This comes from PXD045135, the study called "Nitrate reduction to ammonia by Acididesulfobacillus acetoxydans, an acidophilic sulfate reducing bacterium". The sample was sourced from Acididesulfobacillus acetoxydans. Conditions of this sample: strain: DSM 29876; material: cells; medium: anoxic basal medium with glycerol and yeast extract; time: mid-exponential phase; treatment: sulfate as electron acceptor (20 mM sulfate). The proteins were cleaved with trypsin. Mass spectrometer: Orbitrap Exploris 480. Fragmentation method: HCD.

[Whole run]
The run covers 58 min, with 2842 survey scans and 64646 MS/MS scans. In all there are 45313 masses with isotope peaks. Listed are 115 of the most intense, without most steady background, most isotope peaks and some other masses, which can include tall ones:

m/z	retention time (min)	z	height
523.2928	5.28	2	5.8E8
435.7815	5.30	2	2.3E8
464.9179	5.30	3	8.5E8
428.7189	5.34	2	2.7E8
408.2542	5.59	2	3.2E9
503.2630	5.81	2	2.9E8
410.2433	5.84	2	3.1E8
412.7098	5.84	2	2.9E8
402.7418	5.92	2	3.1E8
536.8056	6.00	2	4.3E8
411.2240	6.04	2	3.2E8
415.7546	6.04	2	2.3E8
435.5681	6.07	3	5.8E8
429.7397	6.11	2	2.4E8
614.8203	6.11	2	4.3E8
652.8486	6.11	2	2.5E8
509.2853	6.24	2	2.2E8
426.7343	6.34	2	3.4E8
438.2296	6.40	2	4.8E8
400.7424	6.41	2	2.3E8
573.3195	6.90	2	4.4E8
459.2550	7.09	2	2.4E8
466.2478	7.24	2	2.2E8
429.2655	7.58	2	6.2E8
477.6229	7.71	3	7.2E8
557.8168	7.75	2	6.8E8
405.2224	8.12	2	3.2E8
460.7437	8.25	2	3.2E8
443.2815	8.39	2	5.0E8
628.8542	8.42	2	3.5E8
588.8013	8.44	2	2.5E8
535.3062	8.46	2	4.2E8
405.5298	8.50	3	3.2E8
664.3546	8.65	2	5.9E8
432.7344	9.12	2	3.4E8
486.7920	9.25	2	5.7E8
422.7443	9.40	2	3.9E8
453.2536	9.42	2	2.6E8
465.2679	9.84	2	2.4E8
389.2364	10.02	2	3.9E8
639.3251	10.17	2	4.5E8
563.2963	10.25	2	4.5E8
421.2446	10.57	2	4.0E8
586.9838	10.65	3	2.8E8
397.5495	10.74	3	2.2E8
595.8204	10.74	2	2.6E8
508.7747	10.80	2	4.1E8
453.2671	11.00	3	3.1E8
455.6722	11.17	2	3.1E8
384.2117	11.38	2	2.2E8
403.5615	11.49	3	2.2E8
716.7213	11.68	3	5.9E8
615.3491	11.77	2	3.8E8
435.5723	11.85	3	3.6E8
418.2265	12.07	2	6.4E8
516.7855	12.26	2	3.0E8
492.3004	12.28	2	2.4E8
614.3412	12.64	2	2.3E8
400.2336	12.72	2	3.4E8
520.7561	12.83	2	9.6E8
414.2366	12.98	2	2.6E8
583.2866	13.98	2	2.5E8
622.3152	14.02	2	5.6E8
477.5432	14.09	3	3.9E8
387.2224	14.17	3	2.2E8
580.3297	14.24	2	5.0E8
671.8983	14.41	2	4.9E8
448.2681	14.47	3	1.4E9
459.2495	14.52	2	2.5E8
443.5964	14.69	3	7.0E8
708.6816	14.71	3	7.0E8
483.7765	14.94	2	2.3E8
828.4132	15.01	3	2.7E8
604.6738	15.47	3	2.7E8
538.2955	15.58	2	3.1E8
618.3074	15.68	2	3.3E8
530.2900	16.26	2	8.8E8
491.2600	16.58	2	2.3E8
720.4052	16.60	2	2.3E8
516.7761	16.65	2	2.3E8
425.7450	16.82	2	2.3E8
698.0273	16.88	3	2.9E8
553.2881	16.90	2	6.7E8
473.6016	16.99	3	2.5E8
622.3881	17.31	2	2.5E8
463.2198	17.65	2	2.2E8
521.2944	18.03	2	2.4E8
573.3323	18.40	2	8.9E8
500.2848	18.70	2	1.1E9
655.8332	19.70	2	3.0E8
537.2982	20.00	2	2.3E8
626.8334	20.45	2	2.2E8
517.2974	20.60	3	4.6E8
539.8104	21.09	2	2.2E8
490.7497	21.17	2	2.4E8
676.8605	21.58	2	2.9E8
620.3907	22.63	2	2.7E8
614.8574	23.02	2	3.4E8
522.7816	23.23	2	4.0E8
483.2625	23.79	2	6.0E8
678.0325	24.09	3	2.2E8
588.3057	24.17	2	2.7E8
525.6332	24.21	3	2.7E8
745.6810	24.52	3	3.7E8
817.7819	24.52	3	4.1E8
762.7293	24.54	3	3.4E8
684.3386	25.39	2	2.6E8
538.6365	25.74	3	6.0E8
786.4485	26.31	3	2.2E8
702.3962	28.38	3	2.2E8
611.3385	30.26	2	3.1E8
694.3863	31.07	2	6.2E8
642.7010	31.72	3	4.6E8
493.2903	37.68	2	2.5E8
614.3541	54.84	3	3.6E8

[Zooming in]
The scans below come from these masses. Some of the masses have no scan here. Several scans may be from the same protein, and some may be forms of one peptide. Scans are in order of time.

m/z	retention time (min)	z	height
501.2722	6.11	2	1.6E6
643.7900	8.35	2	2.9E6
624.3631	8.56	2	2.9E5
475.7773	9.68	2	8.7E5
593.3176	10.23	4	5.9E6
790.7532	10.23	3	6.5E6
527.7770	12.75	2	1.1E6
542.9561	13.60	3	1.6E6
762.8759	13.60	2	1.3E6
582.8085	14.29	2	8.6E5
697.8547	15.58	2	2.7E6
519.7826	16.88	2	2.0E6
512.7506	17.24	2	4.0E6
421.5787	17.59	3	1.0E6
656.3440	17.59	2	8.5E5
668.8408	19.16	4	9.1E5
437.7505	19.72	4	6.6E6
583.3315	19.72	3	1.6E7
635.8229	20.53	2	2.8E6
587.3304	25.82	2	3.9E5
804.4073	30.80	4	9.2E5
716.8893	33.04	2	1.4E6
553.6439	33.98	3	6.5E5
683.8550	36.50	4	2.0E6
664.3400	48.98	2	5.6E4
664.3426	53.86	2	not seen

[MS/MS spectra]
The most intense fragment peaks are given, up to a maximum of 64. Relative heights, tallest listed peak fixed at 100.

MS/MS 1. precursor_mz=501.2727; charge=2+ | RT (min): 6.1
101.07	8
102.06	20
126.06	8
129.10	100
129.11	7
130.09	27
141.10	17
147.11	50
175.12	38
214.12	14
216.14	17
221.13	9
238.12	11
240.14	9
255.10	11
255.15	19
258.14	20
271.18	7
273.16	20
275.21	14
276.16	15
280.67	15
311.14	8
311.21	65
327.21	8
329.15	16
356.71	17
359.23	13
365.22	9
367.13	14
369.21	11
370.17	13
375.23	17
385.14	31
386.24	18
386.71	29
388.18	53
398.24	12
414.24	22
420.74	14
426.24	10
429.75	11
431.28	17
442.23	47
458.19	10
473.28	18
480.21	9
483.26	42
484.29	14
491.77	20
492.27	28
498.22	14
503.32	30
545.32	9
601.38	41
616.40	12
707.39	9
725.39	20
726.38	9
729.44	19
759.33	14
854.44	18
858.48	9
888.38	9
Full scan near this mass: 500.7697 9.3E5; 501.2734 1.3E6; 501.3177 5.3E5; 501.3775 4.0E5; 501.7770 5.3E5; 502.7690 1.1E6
Matched peaks:
175.12 y1 +R
431.28 y3 +KQ
601.38 y5 +GI
729.44 y6 +Q
365.22 y6^2
858.48 y7 +E
429.75 y7^2
458.19 b4
356.71 y6-NH3^2
420.74 y7-H2O^2
255.10 b2-H2O
492.27 precursor-H2O^2
101.07 imm Q
102.06 imm E
129.11 imm R
Interpretation: [Acetyl]-TEQGIKQR [0.99]

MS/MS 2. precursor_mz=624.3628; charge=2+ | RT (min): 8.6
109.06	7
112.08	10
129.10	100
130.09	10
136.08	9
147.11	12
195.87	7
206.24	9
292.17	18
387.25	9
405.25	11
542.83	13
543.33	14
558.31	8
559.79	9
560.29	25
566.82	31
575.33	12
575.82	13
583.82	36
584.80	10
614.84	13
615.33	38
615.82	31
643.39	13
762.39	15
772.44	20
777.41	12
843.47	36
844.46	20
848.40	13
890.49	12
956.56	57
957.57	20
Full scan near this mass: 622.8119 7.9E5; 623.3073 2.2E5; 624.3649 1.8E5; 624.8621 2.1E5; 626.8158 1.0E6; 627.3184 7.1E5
Matched peaks:
147.11 y1 +K
643.39 y6
772.44 y7 +E
843.47 y8 +A
956.56 y9 +L
542.83 y10^2 +K
292.17 b2 +YK
405.25 b3 +L
129.10 y1-H2O
130.09 y1-NH3
387.25 b3-H2O
136.08 imm Y
Interpretation: YKLAEGVRPSK [0.99]

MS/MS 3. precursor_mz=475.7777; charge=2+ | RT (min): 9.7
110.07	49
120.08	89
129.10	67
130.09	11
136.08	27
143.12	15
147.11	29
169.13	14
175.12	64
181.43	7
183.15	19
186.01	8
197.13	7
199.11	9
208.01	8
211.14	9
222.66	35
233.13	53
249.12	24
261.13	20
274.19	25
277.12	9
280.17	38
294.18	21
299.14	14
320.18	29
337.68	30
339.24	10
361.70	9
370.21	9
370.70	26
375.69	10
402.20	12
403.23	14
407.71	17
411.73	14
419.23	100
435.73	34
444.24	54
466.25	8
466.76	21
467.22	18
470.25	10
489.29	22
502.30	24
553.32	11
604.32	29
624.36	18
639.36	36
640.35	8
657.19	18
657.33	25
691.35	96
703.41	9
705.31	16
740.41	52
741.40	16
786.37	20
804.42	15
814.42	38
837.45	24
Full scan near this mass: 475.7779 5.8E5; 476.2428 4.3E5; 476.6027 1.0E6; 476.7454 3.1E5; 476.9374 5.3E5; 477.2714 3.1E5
Matched peaks:
175.12 y1 +R
274.19 y2 +V
403.23 y3 +E
502.30 y4 +V
639.36 y5 +H
320.18 y5^2
740.41 y6 +T
370.70 y6^2
837.45 y7 +P
419.23 y7^2
211.14 b2 +LP
361.70 y6-H2O^2
294.18 b3-H2O
183.15 a2
466.76 precursor-H2O^2
467.22 int(THVE)
110.07 imm H
Interpretation: LPTHVEVR [0.99]

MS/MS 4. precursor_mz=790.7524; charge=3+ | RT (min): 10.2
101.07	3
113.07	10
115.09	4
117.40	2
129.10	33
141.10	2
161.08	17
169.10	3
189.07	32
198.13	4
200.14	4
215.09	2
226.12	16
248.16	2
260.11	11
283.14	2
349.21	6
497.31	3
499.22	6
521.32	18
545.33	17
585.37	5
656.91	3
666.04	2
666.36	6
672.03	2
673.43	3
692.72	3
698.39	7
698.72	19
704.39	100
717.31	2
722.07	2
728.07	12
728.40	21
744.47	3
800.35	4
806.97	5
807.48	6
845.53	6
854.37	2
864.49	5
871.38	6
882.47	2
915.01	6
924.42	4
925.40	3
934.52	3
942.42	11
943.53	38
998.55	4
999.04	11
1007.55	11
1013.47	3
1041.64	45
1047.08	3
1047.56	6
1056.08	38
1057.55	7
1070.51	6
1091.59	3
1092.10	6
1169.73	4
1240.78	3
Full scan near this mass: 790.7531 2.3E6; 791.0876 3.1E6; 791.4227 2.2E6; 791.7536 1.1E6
Matched peaks:
248.16 y2 +TK
349.21 y3 +T
545.33 y5 +PV
673.43 y6 +K
744.47 y7 +A
1041.64 y10 +PVT
521.32 y10^2
1169.73 y11 +K
585.37 y11^2
1240.78 y12 +A
806.97 y16^2
864.49 y17^2 +D
915.01 y18^2 +T
943.53 y19^2 +G
1007.55 y20^2 +Q
1056.08 y21^2 +P
704.39 y21^3
1091.59 y22^2 +A
728.07 y22^3
189.07 b2 +GM
260.11 b3 +A
129.10 y1-H2O
934.52 y19-H2O^2
998.55 y20-H2O^2
999.04 y20-NH3^2
1047.08 y21-H2O^2
1047.56 y21-NH3^2
161.08 a2
141.10 int(AP-CO)
169.10 int(AP)
198.13 int(PQ-CO)
200.14 int(AK)
226.12 int(PQ)
283.14 int(PQG)
497.31 int(PVTAK)
499.22 int(PQGTD)
101.07 imm Q
728.40 y22^3 iso1
807.48 y16^2 iso1
Interpretation: GMAPQGTDTAEAAKPVTAKPVTTK [0.99]

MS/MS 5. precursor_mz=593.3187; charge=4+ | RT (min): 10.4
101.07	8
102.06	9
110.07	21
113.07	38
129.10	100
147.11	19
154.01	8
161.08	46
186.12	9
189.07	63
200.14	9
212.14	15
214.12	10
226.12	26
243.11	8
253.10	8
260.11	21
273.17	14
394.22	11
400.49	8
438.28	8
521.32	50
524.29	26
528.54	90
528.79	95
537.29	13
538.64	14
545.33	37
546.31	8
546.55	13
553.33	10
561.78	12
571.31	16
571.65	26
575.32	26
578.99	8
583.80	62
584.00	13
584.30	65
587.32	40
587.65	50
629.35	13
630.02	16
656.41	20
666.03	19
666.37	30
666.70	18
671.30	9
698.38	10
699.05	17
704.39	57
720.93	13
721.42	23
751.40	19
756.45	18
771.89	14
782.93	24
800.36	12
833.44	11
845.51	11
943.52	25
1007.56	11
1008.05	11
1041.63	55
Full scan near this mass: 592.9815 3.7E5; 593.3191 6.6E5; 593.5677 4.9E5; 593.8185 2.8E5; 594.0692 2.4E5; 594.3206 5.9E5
The same neutral mass as scan 4, in a different charge state and at about the same time. The peaks in common include scan 4's b2, b3, y5, y10, y10^2, y19^2, y20^2 and y21^3.
Matched peaks:
147.11 y1 +K
545.33 y5
273.17 y5^2
845.51 y8 +TAK
1041.63 y10 +PV
521.32 y10^2
656.41 y13^2 +AAK
720.93 y14^2 +E
756.45 y15^2 +A
943.52 y19^2
629.35 y19^3
1007.56 y20^2 +Q
704.39 y21^3 +P
528.54 y21^4
189.07 b2 +GM
260.11 b3 +A
129.10 y1-H2O
161.08 a2
101.07 imm Q
102.06 imm E
528.79 y21^4 iso1
721.42 y14^2 iso1
Interpretation: GMAPQGTDTAEAAKPVTAKPVTTK [0.90]

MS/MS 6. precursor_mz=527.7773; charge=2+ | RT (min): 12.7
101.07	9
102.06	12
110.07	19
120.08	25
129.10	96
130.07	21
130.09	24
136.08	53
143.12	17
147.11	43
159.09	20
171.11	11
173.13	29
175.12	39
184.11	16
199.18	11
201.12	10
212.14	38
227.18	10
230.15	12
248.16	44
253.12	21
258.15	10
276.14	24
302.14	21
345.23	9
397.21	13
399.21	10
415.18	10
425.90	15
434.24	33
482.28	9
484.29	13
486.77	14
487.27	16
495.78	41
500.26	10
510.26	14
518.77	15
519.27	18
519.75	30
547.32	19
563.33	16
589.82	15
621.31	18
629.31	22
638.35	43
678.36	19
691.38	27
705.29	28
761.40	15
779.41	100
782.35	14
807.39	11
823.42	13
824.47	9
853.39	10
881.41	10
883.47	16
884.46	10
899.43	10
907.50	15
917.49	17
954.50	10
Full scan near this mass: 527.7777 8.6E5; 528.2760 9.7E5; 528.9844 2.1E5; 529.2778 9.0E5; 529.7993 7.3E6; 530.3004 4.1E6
Matched peaks:
147.11 y1 +K
248.16 y2 +T
434.24 y3 +W
547.32 y4 +I
678.36 y5 +M
779.41 y6 +T
907.50 y7 +K
276.14 b2 +M[Oxidation]K
621.31 b5 +TMI
807.39 b6 +W
129.10 y1-H2O
130.09 y1-NH3
230.15 y2-H2O
761.40 y6-H2O
212.14 b2-CH4SO
495.78 precursor-CH4SO^2
518.77 precursor-H2O^2
519.27 precursor-NH3^2
159.09 imm W
Interpretation: M[Oxidation]KTMIWTK [0.99]

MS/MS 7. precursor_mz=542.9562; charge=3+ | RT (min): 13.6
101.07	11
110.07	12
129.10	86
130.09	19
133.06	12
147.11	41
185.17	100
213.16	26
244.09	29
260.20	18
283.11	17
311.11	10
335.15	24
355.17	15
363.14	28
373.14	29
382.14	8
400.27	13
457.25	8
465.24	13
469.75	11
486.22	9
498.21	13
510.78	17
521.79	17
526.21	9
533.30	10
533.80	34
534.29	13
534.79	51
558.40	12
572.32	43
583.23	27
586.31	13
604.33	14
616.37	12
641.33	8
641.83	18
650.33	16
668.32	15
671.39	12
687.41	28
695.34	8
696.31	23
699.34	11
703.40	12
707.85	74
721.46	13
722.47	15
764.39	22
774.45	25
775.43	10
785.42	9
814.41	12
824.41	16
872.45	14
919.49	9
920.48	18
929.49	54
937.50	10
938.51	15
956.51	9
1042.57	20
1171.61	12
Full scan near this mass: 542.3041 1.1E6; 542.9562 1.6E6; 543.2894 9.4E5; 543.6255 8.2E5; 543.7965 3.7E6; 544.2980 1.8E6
Matched peaks:
400.27 y3 +RKP
572.32 y5 +GD
671.39 y6 +V
785.42 y7 +N
872.45 y8 +S
929.49 y9 +G
465.24 y9^2
1042.57 y10 +L
521.79 y10^2
1171.61 y11 +E
586.31 y11^2
650.33 y12^2 +Q
707.85 y13^2 +D
764.39 y14^2 +I
213.16 b2 +VI
641.33 y12-H2O^2
641.83 y12-NH3^2
699.34 y13-NH3^2
824.41 b8-H2O
185.17 a2
373.14 int(DQE)
457.25 int(GDRK)
486.22 int(IDQE)
101.07 imm Q
Interpretation: VIDQELGSNVGDRKP [0.99]
Further peaks fit a co-eluting peptide: M[Oxidation]YAVIETGGK [z=2] - y1 147.11, b2 311.11, b3 382.14, y6 604.33, y7 703.40, y9 937.50

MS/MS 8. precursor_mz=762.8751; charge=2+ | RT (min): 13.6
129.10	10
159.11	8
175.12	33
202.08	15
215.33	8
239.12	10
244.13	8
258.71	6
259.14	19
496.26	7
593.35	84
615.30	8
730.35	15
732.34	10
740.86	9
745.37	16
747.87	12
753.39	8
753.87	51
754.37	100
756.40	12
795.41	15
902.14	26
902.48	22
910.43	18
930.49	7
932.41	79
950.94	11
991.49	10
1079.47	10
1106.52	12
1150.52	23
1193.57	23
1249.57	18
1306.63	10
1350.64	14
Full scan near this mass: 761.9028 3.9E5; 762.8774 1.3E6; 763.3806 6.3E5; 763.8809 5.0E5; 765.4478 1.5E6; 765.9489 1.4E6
Matched peaks:
175.12 y1 +R
593.35 y5
795.41 y7 +SD
910.43 y8 +D
202.08 b2 +NS
730.35 b7
932.41 b9 +SD
1079.47 b10 +F
1150.52 b11 +A
1249.57 b12 +V
1350.64 b13 +T
259.14 y2-NH3
1106.52 y10-NH3
1193.57 y11-NH3
1306.63 y12-NH3
753.87 precursor-H2O^2
754.37 precursor-NH3^2
Interpretation: NSISGRDSDFAVTR [0.99]

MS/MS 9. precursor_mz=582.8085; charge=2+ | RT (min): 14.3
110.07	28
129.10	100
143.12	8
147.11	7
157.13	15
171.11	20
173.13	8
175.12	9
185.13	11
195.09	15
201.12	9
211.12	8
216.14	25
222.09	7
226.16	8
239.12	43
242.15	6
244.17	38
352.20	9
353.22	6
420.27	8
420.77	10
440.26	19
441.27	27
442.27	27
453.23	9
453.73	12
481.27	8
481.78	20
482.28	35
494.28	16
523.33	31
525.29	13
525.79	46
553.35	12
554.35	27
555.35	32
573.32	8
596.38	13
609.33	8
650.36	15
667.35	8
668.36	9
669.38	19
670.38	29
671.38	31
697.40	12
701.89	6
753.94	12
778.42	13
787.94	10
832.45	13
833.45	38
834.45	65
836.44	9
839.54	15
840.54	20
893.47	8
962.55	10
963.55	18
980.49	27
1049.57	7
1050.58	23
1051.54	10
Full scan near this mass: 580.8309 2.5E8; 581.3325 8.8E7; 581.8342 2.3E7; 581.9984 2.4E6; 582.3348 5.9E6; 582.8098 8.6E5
Matched peaks:
175.12 y1 +R
650.36 y6
778.42 y8 +GA
980.49 y10 +SD
185.13 b2 +LA
157.13 a2
244.17 a3
Interpretation: LASDGAGVGYVR [0.90]

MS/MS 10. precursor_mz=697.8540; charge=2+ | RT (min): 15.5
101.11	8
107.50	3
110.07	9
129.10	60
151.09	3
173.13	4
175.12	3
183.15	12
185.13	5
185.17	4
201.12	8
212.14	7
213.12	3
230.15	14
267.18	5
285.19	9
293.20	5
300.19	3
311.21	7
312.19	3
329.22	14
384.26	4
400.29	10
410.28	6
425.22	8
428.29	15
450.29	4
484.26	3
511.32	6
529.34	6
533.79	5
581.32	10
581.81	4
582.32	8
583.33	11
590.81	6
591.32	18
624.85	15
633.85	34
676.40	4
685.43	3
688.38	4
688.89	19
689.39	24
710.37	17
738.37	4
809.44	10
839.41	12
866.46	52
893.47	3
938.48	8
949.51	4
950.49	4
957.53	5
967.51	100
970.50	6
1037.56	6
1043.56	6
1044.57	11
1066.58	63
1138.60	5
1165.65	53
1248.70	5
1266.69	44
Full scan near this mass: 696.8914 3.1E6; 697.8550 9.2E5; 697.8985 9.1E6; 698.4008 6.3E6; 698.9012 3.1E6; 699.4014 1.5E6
Matched peaks:
175.12 y1 +R
425.22 y3 +SY
970.50 b8
185.17 a2
Interpretation: VIRDELEDSYR [0.60]; or none of these [0.40]
Further peaks fit a co-eluting peptide: KTVVTGVEMFRK [z=2] - b2 230.15, b3 329.22, b4 428.29, b5 529.34, y4 581.32, b7 685.43, y5 710.37, y7 866.46, y8 967.51, y9 1066.58, y10 1165.65, y11 1266.69

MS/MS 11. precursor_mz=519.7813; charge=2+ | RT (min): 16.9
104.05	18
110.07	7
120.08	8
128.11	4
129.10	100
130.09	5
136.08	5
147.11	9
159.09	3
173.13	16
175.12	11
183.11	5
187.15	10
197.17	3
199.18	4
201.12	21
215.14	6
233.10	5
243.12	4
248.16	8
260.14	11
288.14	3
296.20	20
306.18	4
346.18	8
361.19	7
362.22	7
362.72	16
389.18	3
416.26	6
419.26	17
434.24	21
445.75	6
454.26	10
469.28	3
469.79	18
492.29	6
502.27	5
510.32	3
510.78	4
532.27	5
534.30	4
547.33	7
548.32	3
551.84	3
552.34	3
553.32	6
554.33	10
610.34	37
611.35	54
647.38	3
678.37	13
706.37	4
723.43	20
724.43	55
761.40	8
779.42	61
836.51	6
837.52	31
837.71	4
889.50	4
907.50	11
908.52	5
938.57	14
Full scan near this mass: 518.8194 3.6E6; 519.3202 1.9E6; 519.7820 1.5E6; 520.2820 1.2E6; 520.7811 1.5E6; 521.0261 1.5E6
Compared with scan 6, this peptide measures about 15.99 Da lighter. Recurring here: that scan's y1, y2, y3, y4, y5 and y6. Shifted by that mass: that scan's b2 to 260.14.
Matched peaks:
147.11 y1 +K
248.16 y2 +T
434.24 y3 +W
547.33 y4 +I
678.37 y5 +M
779.42 y6 +T
454.26 y7^2 +K
260.14 b2 +MK
361.19 b3 +T
129.10 y1-H2O
130.09 y1-NH3
761.40 y6-H2O
889.50 y7-H2O
445.75 y7-NH3^2
243.12 b2-NH3
510.78 precursor-H2O^2
346.18 int(TMI)
532.27 int(TMIW)
104.05 imm M
159.09 imm W
Interpretation: MKTMIWTK [0.99]

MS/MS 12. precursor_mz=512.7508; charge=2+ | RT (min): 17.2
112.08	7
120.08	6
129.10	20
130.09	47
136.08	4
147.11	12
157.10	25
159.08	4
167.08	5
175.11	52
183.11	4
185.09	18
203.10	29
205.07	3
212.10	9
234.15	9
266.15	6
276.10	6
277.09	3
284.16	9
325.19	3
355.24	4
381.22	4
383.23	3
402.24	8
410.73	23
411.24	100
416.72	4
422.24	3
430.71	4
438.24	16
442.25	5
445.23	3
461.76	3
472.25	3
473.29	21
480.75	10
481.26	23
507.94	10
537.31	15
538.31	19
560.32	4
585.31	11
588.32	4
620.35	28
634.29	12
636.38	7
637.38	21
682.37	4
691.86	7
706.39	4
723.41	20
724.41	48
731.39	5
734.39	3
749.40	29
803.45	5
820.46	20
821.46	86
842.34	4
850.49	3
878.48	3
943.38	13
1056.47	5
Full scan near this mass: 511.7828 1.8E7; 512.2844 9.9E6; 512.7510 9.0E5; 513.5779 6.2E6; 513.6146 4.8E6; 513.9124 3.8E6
Matched peaks:
402.24 y3 +NRL
473.29 y4 +A
620.35 y5 +F
749.40 y6 +E
276.10 b3 +AGM[Oxidation]
731.39 y6-H2O
212.10 b3-CH4SO
480.75 precursor-CH4SO^2
120.08 imm F
Interpretation: AGM[Oxidation]EFANRL [0.90]

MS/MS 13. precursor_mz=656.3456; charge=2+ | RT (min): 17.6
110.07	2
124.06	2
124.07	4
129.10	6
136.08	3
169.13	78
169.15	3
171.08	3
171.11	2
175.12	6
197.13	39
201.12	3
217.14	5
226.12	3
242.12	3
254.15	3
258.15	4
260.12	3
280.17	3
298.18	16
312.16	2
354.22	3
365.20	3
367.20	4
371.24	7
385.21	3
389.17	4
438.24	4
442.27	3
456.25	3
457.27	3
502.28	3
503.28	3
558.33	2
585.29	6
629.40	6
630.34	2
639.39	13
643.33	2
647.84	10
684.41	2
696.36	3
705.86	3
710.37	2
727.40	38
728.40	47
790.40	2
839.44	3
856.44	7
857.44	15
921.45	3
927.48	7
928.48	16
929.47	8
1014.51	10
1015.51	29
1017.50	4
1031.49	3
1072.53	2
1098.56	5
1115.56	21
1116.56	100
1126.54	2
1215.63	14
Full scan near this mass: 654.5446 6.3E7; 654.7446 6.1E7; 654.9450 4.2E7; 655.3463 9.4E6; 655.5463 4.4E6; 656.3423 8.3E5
Matched peaks:
175.12 y1 +R
856.44 y8
258.15 b2 +KE
456.25 b4 +TP
438.24 b4-H2O
647.84 precursor-NH3^2
Interpretation: KETPMGPPLADR [0.90]

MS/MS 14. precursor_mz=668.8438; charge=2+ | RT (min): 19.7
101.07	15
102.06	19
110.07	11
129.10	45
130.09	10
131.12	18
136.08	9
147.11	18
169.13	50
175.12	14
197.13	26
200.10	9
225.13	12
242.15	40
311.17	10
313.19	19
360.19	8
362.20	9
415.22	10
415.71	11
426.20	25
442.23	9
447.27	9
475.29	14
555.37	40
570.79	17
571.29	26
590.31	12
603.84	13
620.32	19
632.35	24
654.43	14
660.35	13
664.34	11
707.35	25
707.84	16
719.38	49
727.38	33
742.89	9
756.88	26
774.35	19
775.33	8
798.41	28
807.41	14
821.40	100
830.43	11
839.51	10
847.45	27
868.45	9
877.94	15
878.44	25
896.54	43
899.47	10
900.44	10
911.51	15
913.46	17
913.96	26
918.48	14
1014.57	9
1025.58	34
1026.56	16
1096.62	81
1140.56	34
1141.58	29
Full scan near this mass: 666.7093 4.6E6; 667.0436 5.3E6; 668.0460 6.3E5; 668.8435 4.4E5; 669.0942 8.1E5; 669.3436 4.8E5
Matched peaks:
147.11 y1 +K
362.20 y4 +GSA
475.29 y5 +L
590.31 y6 +D
727.38 y7 +H
798.41 y8 +A
911.51 y9 +L
1140.56 y11 +ND
570.79 y11^2
620.32 y12^2 +V
197.13 b2 +PV
311.17 b3 +N
426.20 b4 +D
129.10 y1-H2O
130.09 y1-NH3
169.13 a2
442.23 int(VNDL)
110.07 imm H
Interpretation: PVNDLAHDLGSAK [0.90]

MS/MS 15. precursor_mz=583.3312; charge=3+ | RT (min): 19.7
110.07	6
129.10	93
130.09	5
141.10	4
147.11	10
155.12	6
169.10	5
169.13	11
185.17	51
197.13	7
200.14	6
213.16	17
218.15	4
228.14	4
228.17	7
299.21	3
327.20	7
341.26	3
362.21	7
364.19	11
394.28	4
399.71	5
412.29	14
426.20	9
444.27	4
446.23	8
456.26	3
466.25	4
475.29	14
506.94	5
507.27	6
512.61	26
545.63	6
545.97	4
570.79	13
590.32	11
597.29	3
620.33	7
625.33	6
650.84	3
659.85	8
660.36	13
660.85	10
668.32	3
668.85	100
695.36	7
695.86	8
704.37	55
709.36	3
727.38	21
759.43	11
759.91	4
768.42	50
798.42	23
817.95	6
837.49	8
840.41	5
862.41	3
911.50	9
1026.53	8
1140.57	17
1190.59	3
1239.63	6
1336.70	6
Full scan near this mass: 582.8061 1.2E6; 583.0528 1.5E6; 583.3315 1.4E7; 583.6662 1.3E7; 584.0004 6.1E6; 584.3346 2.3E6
Compared with scan 14, this peptide measures about 411.30 Da heavier. Shared peaks include that scan's y5, y6, y7, y8, y9, y11, y11^2 and y12^2. Shifted by that mass: scan 14's b4 to 837.49 (b8 here).
Matched peaks:
147.11 y1 +K
218.15 y2 +A
362.21 y4 +GS
475.29 y5 +L
590.32 y6 +D
727.38 y7 +H
364.19 y7^2
798.42 y8 +A
399.71 y8^2
911.50 y9 +L
456.26 y9^2
1026.53 y10 +D
1140.57 y11 +N
570.79 y11^2
1239.63 y12 +V
620.33 y12^2
1336.70 y13 +P
668.85 y13^2
704.37 y14^2 +A
768.42 y15^2 +K
512.61 y15^3
817.95 y16^2 +V
213.16 b2 +IV
341.26 b3 +K
412.29 b4 +A
837.49 b8
129.10 y1-H2O
130.09 y1-NH3
200.14 y2-H2O
709.36 y7-H2O
659.85 y13-H2O^2
695.36 y14-H2O^2
695.86 y14-NH3^2
759.91 y15-NH3^2
394.28 b4-H2O
185.17 a2
141.10 int(AP-CO)
169.10 int(AP)
169.13 int(PV-CO)
197.13 int(PV)
228.17 int(VK)
299.21 int(VKA)
426.20 int(PVND)
110.07 imm H
Interpretation: IVKAPVNDLAHDLGSAK [0.99]
Further peaks fit a co-eluting peptide: TKVIVPDSAHGTNPATAAMAGYR [z=4] - y4 466.25, y5 597.29, y6 668.32, y8 840.41

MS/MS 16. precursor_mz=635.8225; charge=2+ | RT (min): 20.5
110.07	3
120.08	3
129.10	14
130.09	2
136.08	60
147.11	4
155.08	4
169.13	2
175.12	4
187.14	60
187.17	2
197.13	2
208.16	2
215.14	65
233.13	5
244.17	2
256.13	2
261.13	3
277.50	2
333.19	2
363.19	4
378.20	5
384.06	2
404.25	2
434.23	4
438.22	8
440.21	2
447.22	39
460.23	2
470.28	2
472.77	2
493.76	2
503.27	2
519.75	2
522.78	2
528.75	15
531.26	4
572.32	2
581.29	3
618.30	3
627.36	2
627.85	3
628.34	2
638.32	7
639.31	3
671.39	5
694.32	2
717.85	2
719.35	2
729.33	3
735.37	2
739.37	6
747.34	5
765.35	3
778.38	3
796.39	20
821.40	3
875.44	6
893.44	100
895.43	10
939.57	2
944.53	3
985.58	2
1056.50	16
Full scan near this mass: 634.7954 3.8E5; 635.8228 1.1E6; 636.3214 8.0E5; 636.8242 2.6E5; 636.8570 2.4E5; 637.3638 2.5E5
Matched peaks:
147.11 y1 +K
363.19 y3 +SE
434.23 y4 +A
581.29 y5 +F
638.32 y6 +G
739.37 y7 +T
796.39 y8 +G
893.44 y9 +P
447.22 y9^2
1056.50 y10 +Y
528.75 y10^2
215.14 b2 +TL
378.20 b3 +Y
129.10 y1-H2O
130.09 y1-NH3
778.38 y8-H2O
875.44 y9-H2O
438.22 y9-H2O^2
519.75 y10-H2O^2
197.13 b2-H2O
187.14 a2
155.08 int(PG)
233.13 int(YP-CO)
256.13 int(PGT)
261.13 int(YP)
531.26 int(PGTGFA)
120.08 imm F
136.08 imm Y
Interpretation: TLYPGTGFASEK [0.99]

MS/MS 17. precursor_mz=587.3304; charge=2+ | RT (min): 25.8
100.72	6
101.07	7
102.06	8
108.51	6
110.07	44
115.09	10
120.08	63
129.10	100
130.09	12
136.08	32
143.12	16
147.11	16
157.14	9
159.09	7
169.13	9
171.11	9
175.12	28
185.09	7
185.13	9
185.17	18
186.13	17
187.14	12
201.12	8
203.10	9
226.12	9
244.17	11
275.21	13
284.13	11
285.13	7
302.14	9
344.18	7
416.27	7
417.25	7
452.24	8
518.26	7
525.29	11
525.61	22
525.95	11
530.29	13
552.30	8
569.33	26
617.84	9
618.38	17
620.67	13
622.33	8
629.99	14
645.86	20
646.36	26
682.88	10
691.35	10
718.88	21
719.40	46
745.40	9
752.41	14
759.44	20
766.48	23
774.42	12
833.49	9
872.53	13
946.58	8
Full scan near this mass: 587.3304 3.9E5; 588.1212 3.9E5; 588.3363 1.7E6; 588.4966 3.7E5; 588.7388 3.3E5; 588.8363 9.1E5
Matched peaks:
175.12 y1 +R
416.27 y3 +QI
646.36 y5 +TE
759.44 y6 +L
872.53 y7 +I
302.14 b3 +DSV
284.13 b3-H2O
101.07 imm Q
102.06 imm E
Interpretation: DSVILTEQIR [0.90]

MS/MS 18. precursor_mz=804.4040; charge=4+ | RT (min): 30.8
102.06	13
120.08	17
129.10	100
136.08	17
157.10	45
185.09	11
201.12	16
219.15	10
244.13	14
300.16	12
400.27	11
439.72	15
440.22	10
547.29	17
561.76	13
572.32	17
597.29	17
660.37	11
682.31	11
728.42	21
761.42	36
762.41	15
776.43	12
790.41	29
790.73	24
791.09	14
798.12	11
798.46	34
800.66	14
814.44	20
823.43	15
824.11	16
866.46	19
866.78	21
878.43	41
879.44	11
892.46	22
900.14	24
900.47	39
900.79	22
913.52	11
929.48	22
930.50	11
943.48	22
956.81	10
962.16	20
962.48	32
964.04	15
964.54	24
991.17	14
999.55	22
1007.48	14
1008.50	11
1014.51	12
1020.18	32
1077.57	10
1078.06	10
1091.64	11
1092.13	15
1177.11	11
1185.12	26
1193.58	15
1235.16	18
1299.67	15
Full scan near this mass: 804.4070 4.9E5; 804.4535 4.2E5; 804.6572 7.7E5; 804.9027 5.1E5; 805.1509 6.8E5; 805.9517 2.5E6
Relative to scan 7, this peptide measures about 1587.74 Da heavier. Recurring here: that scan's y3, y5 and y9.
Matched peaks:
400.27 y3 +RKP
572.32 y5 +GD
929.48 y9
1299.67 y12 +QEL
1185.12 y21^2
790.41 y21^3
823.43 y22^3 +V
866.46 y23^3 +E
900.14 y24^3 +T
962.16 y26^3 +GE
991.17 y27^3 +S
1020.18 y28^3 +S
157.10 b2 +GV
244.13 b3 +S
892.46 b17-NH3^2
129.10 a2
300.16 int(ELG)
102.06 imm E
Interpretation: GVSSGETEVSEQELRVIDQELGSNVGDRKP [0.90]

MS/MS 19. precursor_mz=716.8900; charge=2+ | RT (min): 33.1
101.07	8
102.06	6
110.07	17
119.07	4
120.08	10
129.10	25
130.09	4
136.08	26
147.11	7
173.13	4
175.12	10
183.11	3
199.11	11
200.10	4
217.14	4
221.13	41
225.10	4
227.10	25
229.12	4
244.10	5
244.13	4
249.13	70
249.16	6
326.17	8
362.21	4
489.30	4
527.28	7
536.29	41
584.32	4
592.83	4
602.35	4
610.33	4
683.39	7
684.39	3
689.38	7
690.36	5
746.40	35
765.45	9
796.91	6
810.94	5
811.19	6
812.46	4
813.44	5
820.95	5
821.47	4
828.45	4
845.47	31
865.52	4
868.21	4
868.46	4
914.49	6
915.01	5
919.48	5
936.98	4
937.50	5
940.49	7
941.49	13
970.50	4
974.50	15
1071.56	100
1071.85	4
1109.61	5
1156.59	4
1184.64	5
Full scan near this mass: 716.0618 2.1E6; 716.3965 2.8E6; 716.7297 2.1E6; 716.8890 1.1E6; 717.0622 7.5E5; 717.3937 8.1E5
Matched peaks:
175.12 y1 +R
602.35 y5
689.38 y6 +S
746.40 y7 +G
845.47 y8 +V
974.50 y9 +E
1071.56 y10 +P
536.29 y10^2
1184.64 y11 +I
592.83 y11^2
249.13 b2 +TF
362.21 b3 +I
828.45 y8-NH3
527.28 y10-H2O^2
584.32 y11-NH3^2
221.13 a2
199.11 int(PE-CO)
227.10 int(PE)
229.12 int(EV)
244.13 int(VGS)
326.17 int(PEV)
102.06 imm E
120.08 imm F
Interpretation: TFIPEVGSAWAVR [0.99]

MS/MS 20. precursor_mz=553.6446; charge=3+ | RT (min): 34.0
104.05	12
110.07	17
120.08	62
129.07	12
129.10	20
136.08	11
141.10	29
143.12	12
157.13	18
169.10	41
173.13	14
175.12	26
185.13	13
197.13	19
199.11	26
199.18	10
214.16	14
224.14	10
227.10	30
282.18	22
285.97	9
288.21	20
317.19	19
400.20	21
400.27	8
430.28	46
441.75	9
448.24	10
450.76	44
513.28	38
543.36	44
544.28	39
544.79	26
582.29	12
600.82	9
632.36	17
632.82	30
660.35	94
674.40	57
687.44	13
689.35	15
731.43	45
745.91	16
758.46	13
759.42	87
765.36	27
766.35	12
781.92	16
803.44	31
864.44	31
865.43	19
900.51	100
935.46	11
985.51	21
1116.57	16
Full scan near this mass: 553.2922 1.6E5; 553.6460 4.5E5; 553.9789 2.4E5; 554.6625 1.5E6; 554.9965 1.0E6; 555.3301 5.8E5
Matched peaks:
175.12 y1 +R
317.19 y3 +AA
430.28 y4 +I
543.36 y5 +L
674.40 y6 +M
803.44 y7 +E
900.51 y8 +P
450.76 y8^2
136.08 b2^2 +RN
400.20 b3 +E
513.28 b4 +I
660.35 b5 +F
759.42 b6 +V
985.51 b8 +PE
441.75 y8-H2O^2
157.13 int(IA-CO)
185.13 int(IA)
197.13 int(VP)
199.11 int(PE-CO)
227.10 int(PE)
104.05 imm M
120.08 imm F
Interpretation: RNEIFVPEMLIAAR [0.99]

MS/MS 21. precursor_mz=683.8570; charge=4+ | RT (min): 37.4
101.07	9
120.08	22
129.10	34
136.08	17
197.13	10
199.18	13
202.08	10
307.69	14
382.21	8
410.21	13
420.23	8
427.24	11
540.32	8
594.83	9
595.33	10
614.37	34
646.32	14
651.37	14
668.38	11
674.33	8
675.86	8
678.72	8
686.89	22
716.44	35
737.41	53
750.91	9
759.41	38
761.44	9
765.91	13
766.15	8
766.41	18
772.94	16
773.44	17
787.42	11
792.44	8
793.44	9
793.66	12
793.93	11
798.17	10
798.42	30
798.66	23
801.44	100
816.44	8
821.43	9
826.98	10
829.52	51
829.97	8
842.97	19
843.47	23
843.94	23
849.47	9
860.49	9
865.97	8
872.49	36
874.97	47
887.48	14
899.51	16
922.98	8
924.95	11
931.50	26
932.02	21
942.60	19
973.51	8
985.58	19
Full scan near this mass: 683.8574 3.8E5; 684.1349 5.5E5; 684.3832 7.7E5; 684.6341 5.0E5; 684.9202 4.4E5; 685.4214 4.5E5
Matched peaks: nothing assigned
Interpretation: no reliable match
Some peaks fit a peptide that may have been co-isolated: KYQPEIILM[Oxidation]GATAIGRDVFPAVATR [z=4] - b3 420.23, y6 614.37, b5 646.32, b6 759.41, b7 872.49, b8 985.58

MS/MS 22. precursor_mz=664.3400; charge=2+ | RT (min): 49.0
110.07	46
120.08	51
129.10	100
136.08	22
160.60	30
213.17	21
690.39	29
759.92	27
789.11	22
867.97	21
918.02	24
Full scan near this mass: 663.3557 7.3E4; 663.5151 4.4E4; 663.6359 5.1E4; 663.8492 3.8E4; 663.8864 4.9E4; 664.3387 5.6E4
Matched peaks: nothing assigned
Interpretation: KETPM[Oxidation]GPPLADR [0.60]; or none of these [0.40]

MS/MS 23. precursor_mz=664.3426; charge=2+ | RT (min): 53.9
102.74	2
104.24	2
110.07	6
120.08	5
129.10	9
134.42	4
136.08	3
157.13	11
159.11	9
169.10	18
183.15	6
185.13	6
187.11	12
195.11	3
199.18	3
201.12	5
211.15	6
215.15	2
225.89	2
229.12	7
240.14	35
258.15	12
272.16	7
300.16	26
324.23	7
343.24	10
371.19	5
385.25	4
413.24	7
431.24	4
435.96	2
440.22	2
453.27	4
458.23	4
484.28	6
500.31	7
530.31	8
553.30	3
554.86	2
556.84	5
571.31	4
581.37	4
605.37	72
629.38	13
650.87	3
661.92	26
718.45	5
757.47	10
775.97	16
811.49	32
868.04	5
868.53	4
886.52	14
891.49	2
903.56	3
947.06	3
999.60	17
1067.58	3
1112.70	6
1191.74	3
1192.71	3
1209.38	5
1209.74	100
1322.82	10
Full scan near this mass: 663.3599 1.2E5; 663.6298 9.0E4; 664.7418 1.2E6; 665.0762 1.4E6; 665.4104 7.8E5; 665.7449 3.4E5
Matched peaks:
571.31 y5
258.15 b2 +KE
553.30 y5-H2O
240.14 b2-H2O
Interpretation: KETPM[Oxidation]GPPLADR [0.60]; or none of these [0.40]
Further peaks fit a co-eluting peptide: VSAIADILPILEKVVQAGR [z=3] - b2 187.11, y4 431.24, y5 530.31, y6 629.38, y7 757.47, y8 886.52, y11 1209.74, y12 1322.82

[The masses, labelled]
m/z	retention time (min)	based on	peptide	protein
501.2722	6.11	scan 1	[Acetyl]-TEQGIKQR	Pyruvate ferredoxin/flavodoxin oxidoreductase protein (A0A8S0XV34)
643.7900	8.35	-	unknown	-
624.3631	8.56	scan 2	YKLAEGVRPSK	Glycosyl transferase group 1 (A0A8S0WKU7)
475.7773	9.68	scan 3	LPTHVEVR	mRNA interferase (A0A8S0XB30)
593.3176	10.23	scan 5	GMAPQGTDTAEAAKPVTAKPVTTK	Pyruvate ferredoxin/flavodoxin oxidoreductase protein (A0A8S0XV34)
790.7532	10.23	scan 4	GMAPQGTDTAEAAKPVTAKPVTTK	Pyruvate ferredoxin/flavodoxin oxidoreductase protein (A0A8S0XV34)
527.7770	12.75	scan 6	M[Oxidation]KTMIWTK	HTH ArsR-type DNA-binding domain protein (A0A8S0W425)
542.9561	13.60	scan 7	VIDQELGSNVGDRKP	Glycosyl transferase group 1 (A0A8S0WKU7)
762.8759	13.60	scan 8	NSISGRDSDFAVTR	23S rRNA (Uracil(1939)-C(5))-methyltransferase RlmD (A0A8S0X6B6)
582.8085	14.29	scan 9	LASDGAGVGYVR	23S rRNA (Uracil(1939)-C(5))-methyltransferase RlmD (A0A8S0X6B6)
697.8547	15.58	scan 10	VIRDELEDSYR (uncertain)	HTH ArsR-type DNA-binding domain protein (A0A8S0W425), if the peptide is right
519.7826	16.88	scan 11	MKTMIWTK	HTH ArsR-type DNA-binding domain protein (A0A8S0W425)
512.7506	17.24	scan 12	AGM[Oxidation]EFANRL	Pyruvate ferredoxin/flavodoxin oxidoreductase protein (A0A8S0XV34)
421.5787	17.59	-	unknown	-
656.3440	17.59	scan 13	KETPMGPPLADR	Methylene-fatty-acyl-phospholipid synthase/demethylmenaquinone methyltransferase (A0A8S0XC23)
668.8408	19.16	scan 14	PVNDLAHDLGSAK	Pyruvate ferredoxin/flavodoxin oxidoreductase protein (A0A8S0XV34)
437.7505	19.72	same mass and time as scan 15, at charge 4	IVKAPVNDLAHDLGSAK	Pyruvate ferredoxin/flavodoxin oxidoreductase protein (A0A8S0XV34)
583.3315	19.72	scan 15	IVKAPVNDLAHDLGSAK	Pyruvate ferredoxin/flavodoxin oxidoreductase protein (A0A8S0XV34)
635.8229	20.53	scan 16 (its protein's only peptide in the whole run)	TLYPGTGFASEK	Histone deacetylase 14 (A0A8S0WPI0) (rests on one peptide)
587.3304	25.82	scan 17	DSVILTEQIR	mRNA interferase (A0A8S0XB30)
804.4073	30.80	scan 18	GVSSGETEVSEQELRVIDQELGSNVGDRKP	Glycosyl transferase group 1 (A0A8S0WKU7)
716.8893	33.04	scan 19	TFIPEVGSAWAVR	23S rRNA (Uracil(1939)-C(5))-methyltransferase RlmD (A0A8S0X6B6)
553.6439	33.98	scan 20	RNEIFVPEMLIAAR	Cobalamin (Vitamin B12)-binding domain protein (A0A8S0WN45)
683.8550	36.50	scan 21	unknown	-
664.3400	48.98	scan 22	KETPM[Oxidation]GPPLADR (uncertain)	Methylene-fatty-acyl-phospholipid synthase/demethylmenaquinone methyltransferase (A0A8S0XC23), if the peptide is right
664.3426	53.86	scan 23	KETPM[Oxidation]GPPLADR (uncertain)	Methylene-fatty-acyl-phospholipid synthase/demethylmenaquinone methyltransferase (A0A8S0XC23), if the peptide is right

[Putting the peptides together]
- Scans 1, 4, 5, 12, 14 and 15: 5 peptides of Pyruvate ferredoxin/flavodoxin oxidoreductase protein (DEACI_0623, A0A8S0XV34). These scans cover residues 2-33, 138-154 and 200-208 of its 208 residues.
- Scans 2, 7 and 18: 3 peptides of Glycosyl transferase group 1 (DEACI_0250, A0A8S0WKU7). These scans cover residues 312-322 and 422-451 of its 451 residues.
- Scans 3 and 17: 2 peptides of mRNA interferase (DEACI_1349, A0A8S0XB30). These scans cover residues 57-64 and 73-82 of its 117 residues.
- Scans 8, 9 and 19: 3 peptides of 23S rRNA (Uracil(1939)-C(5))-methyltransferase RlmD (DEACI_2851, A0A8S0X6B6). These scans cover residues 206-217 and 414-440 of its 638 residues.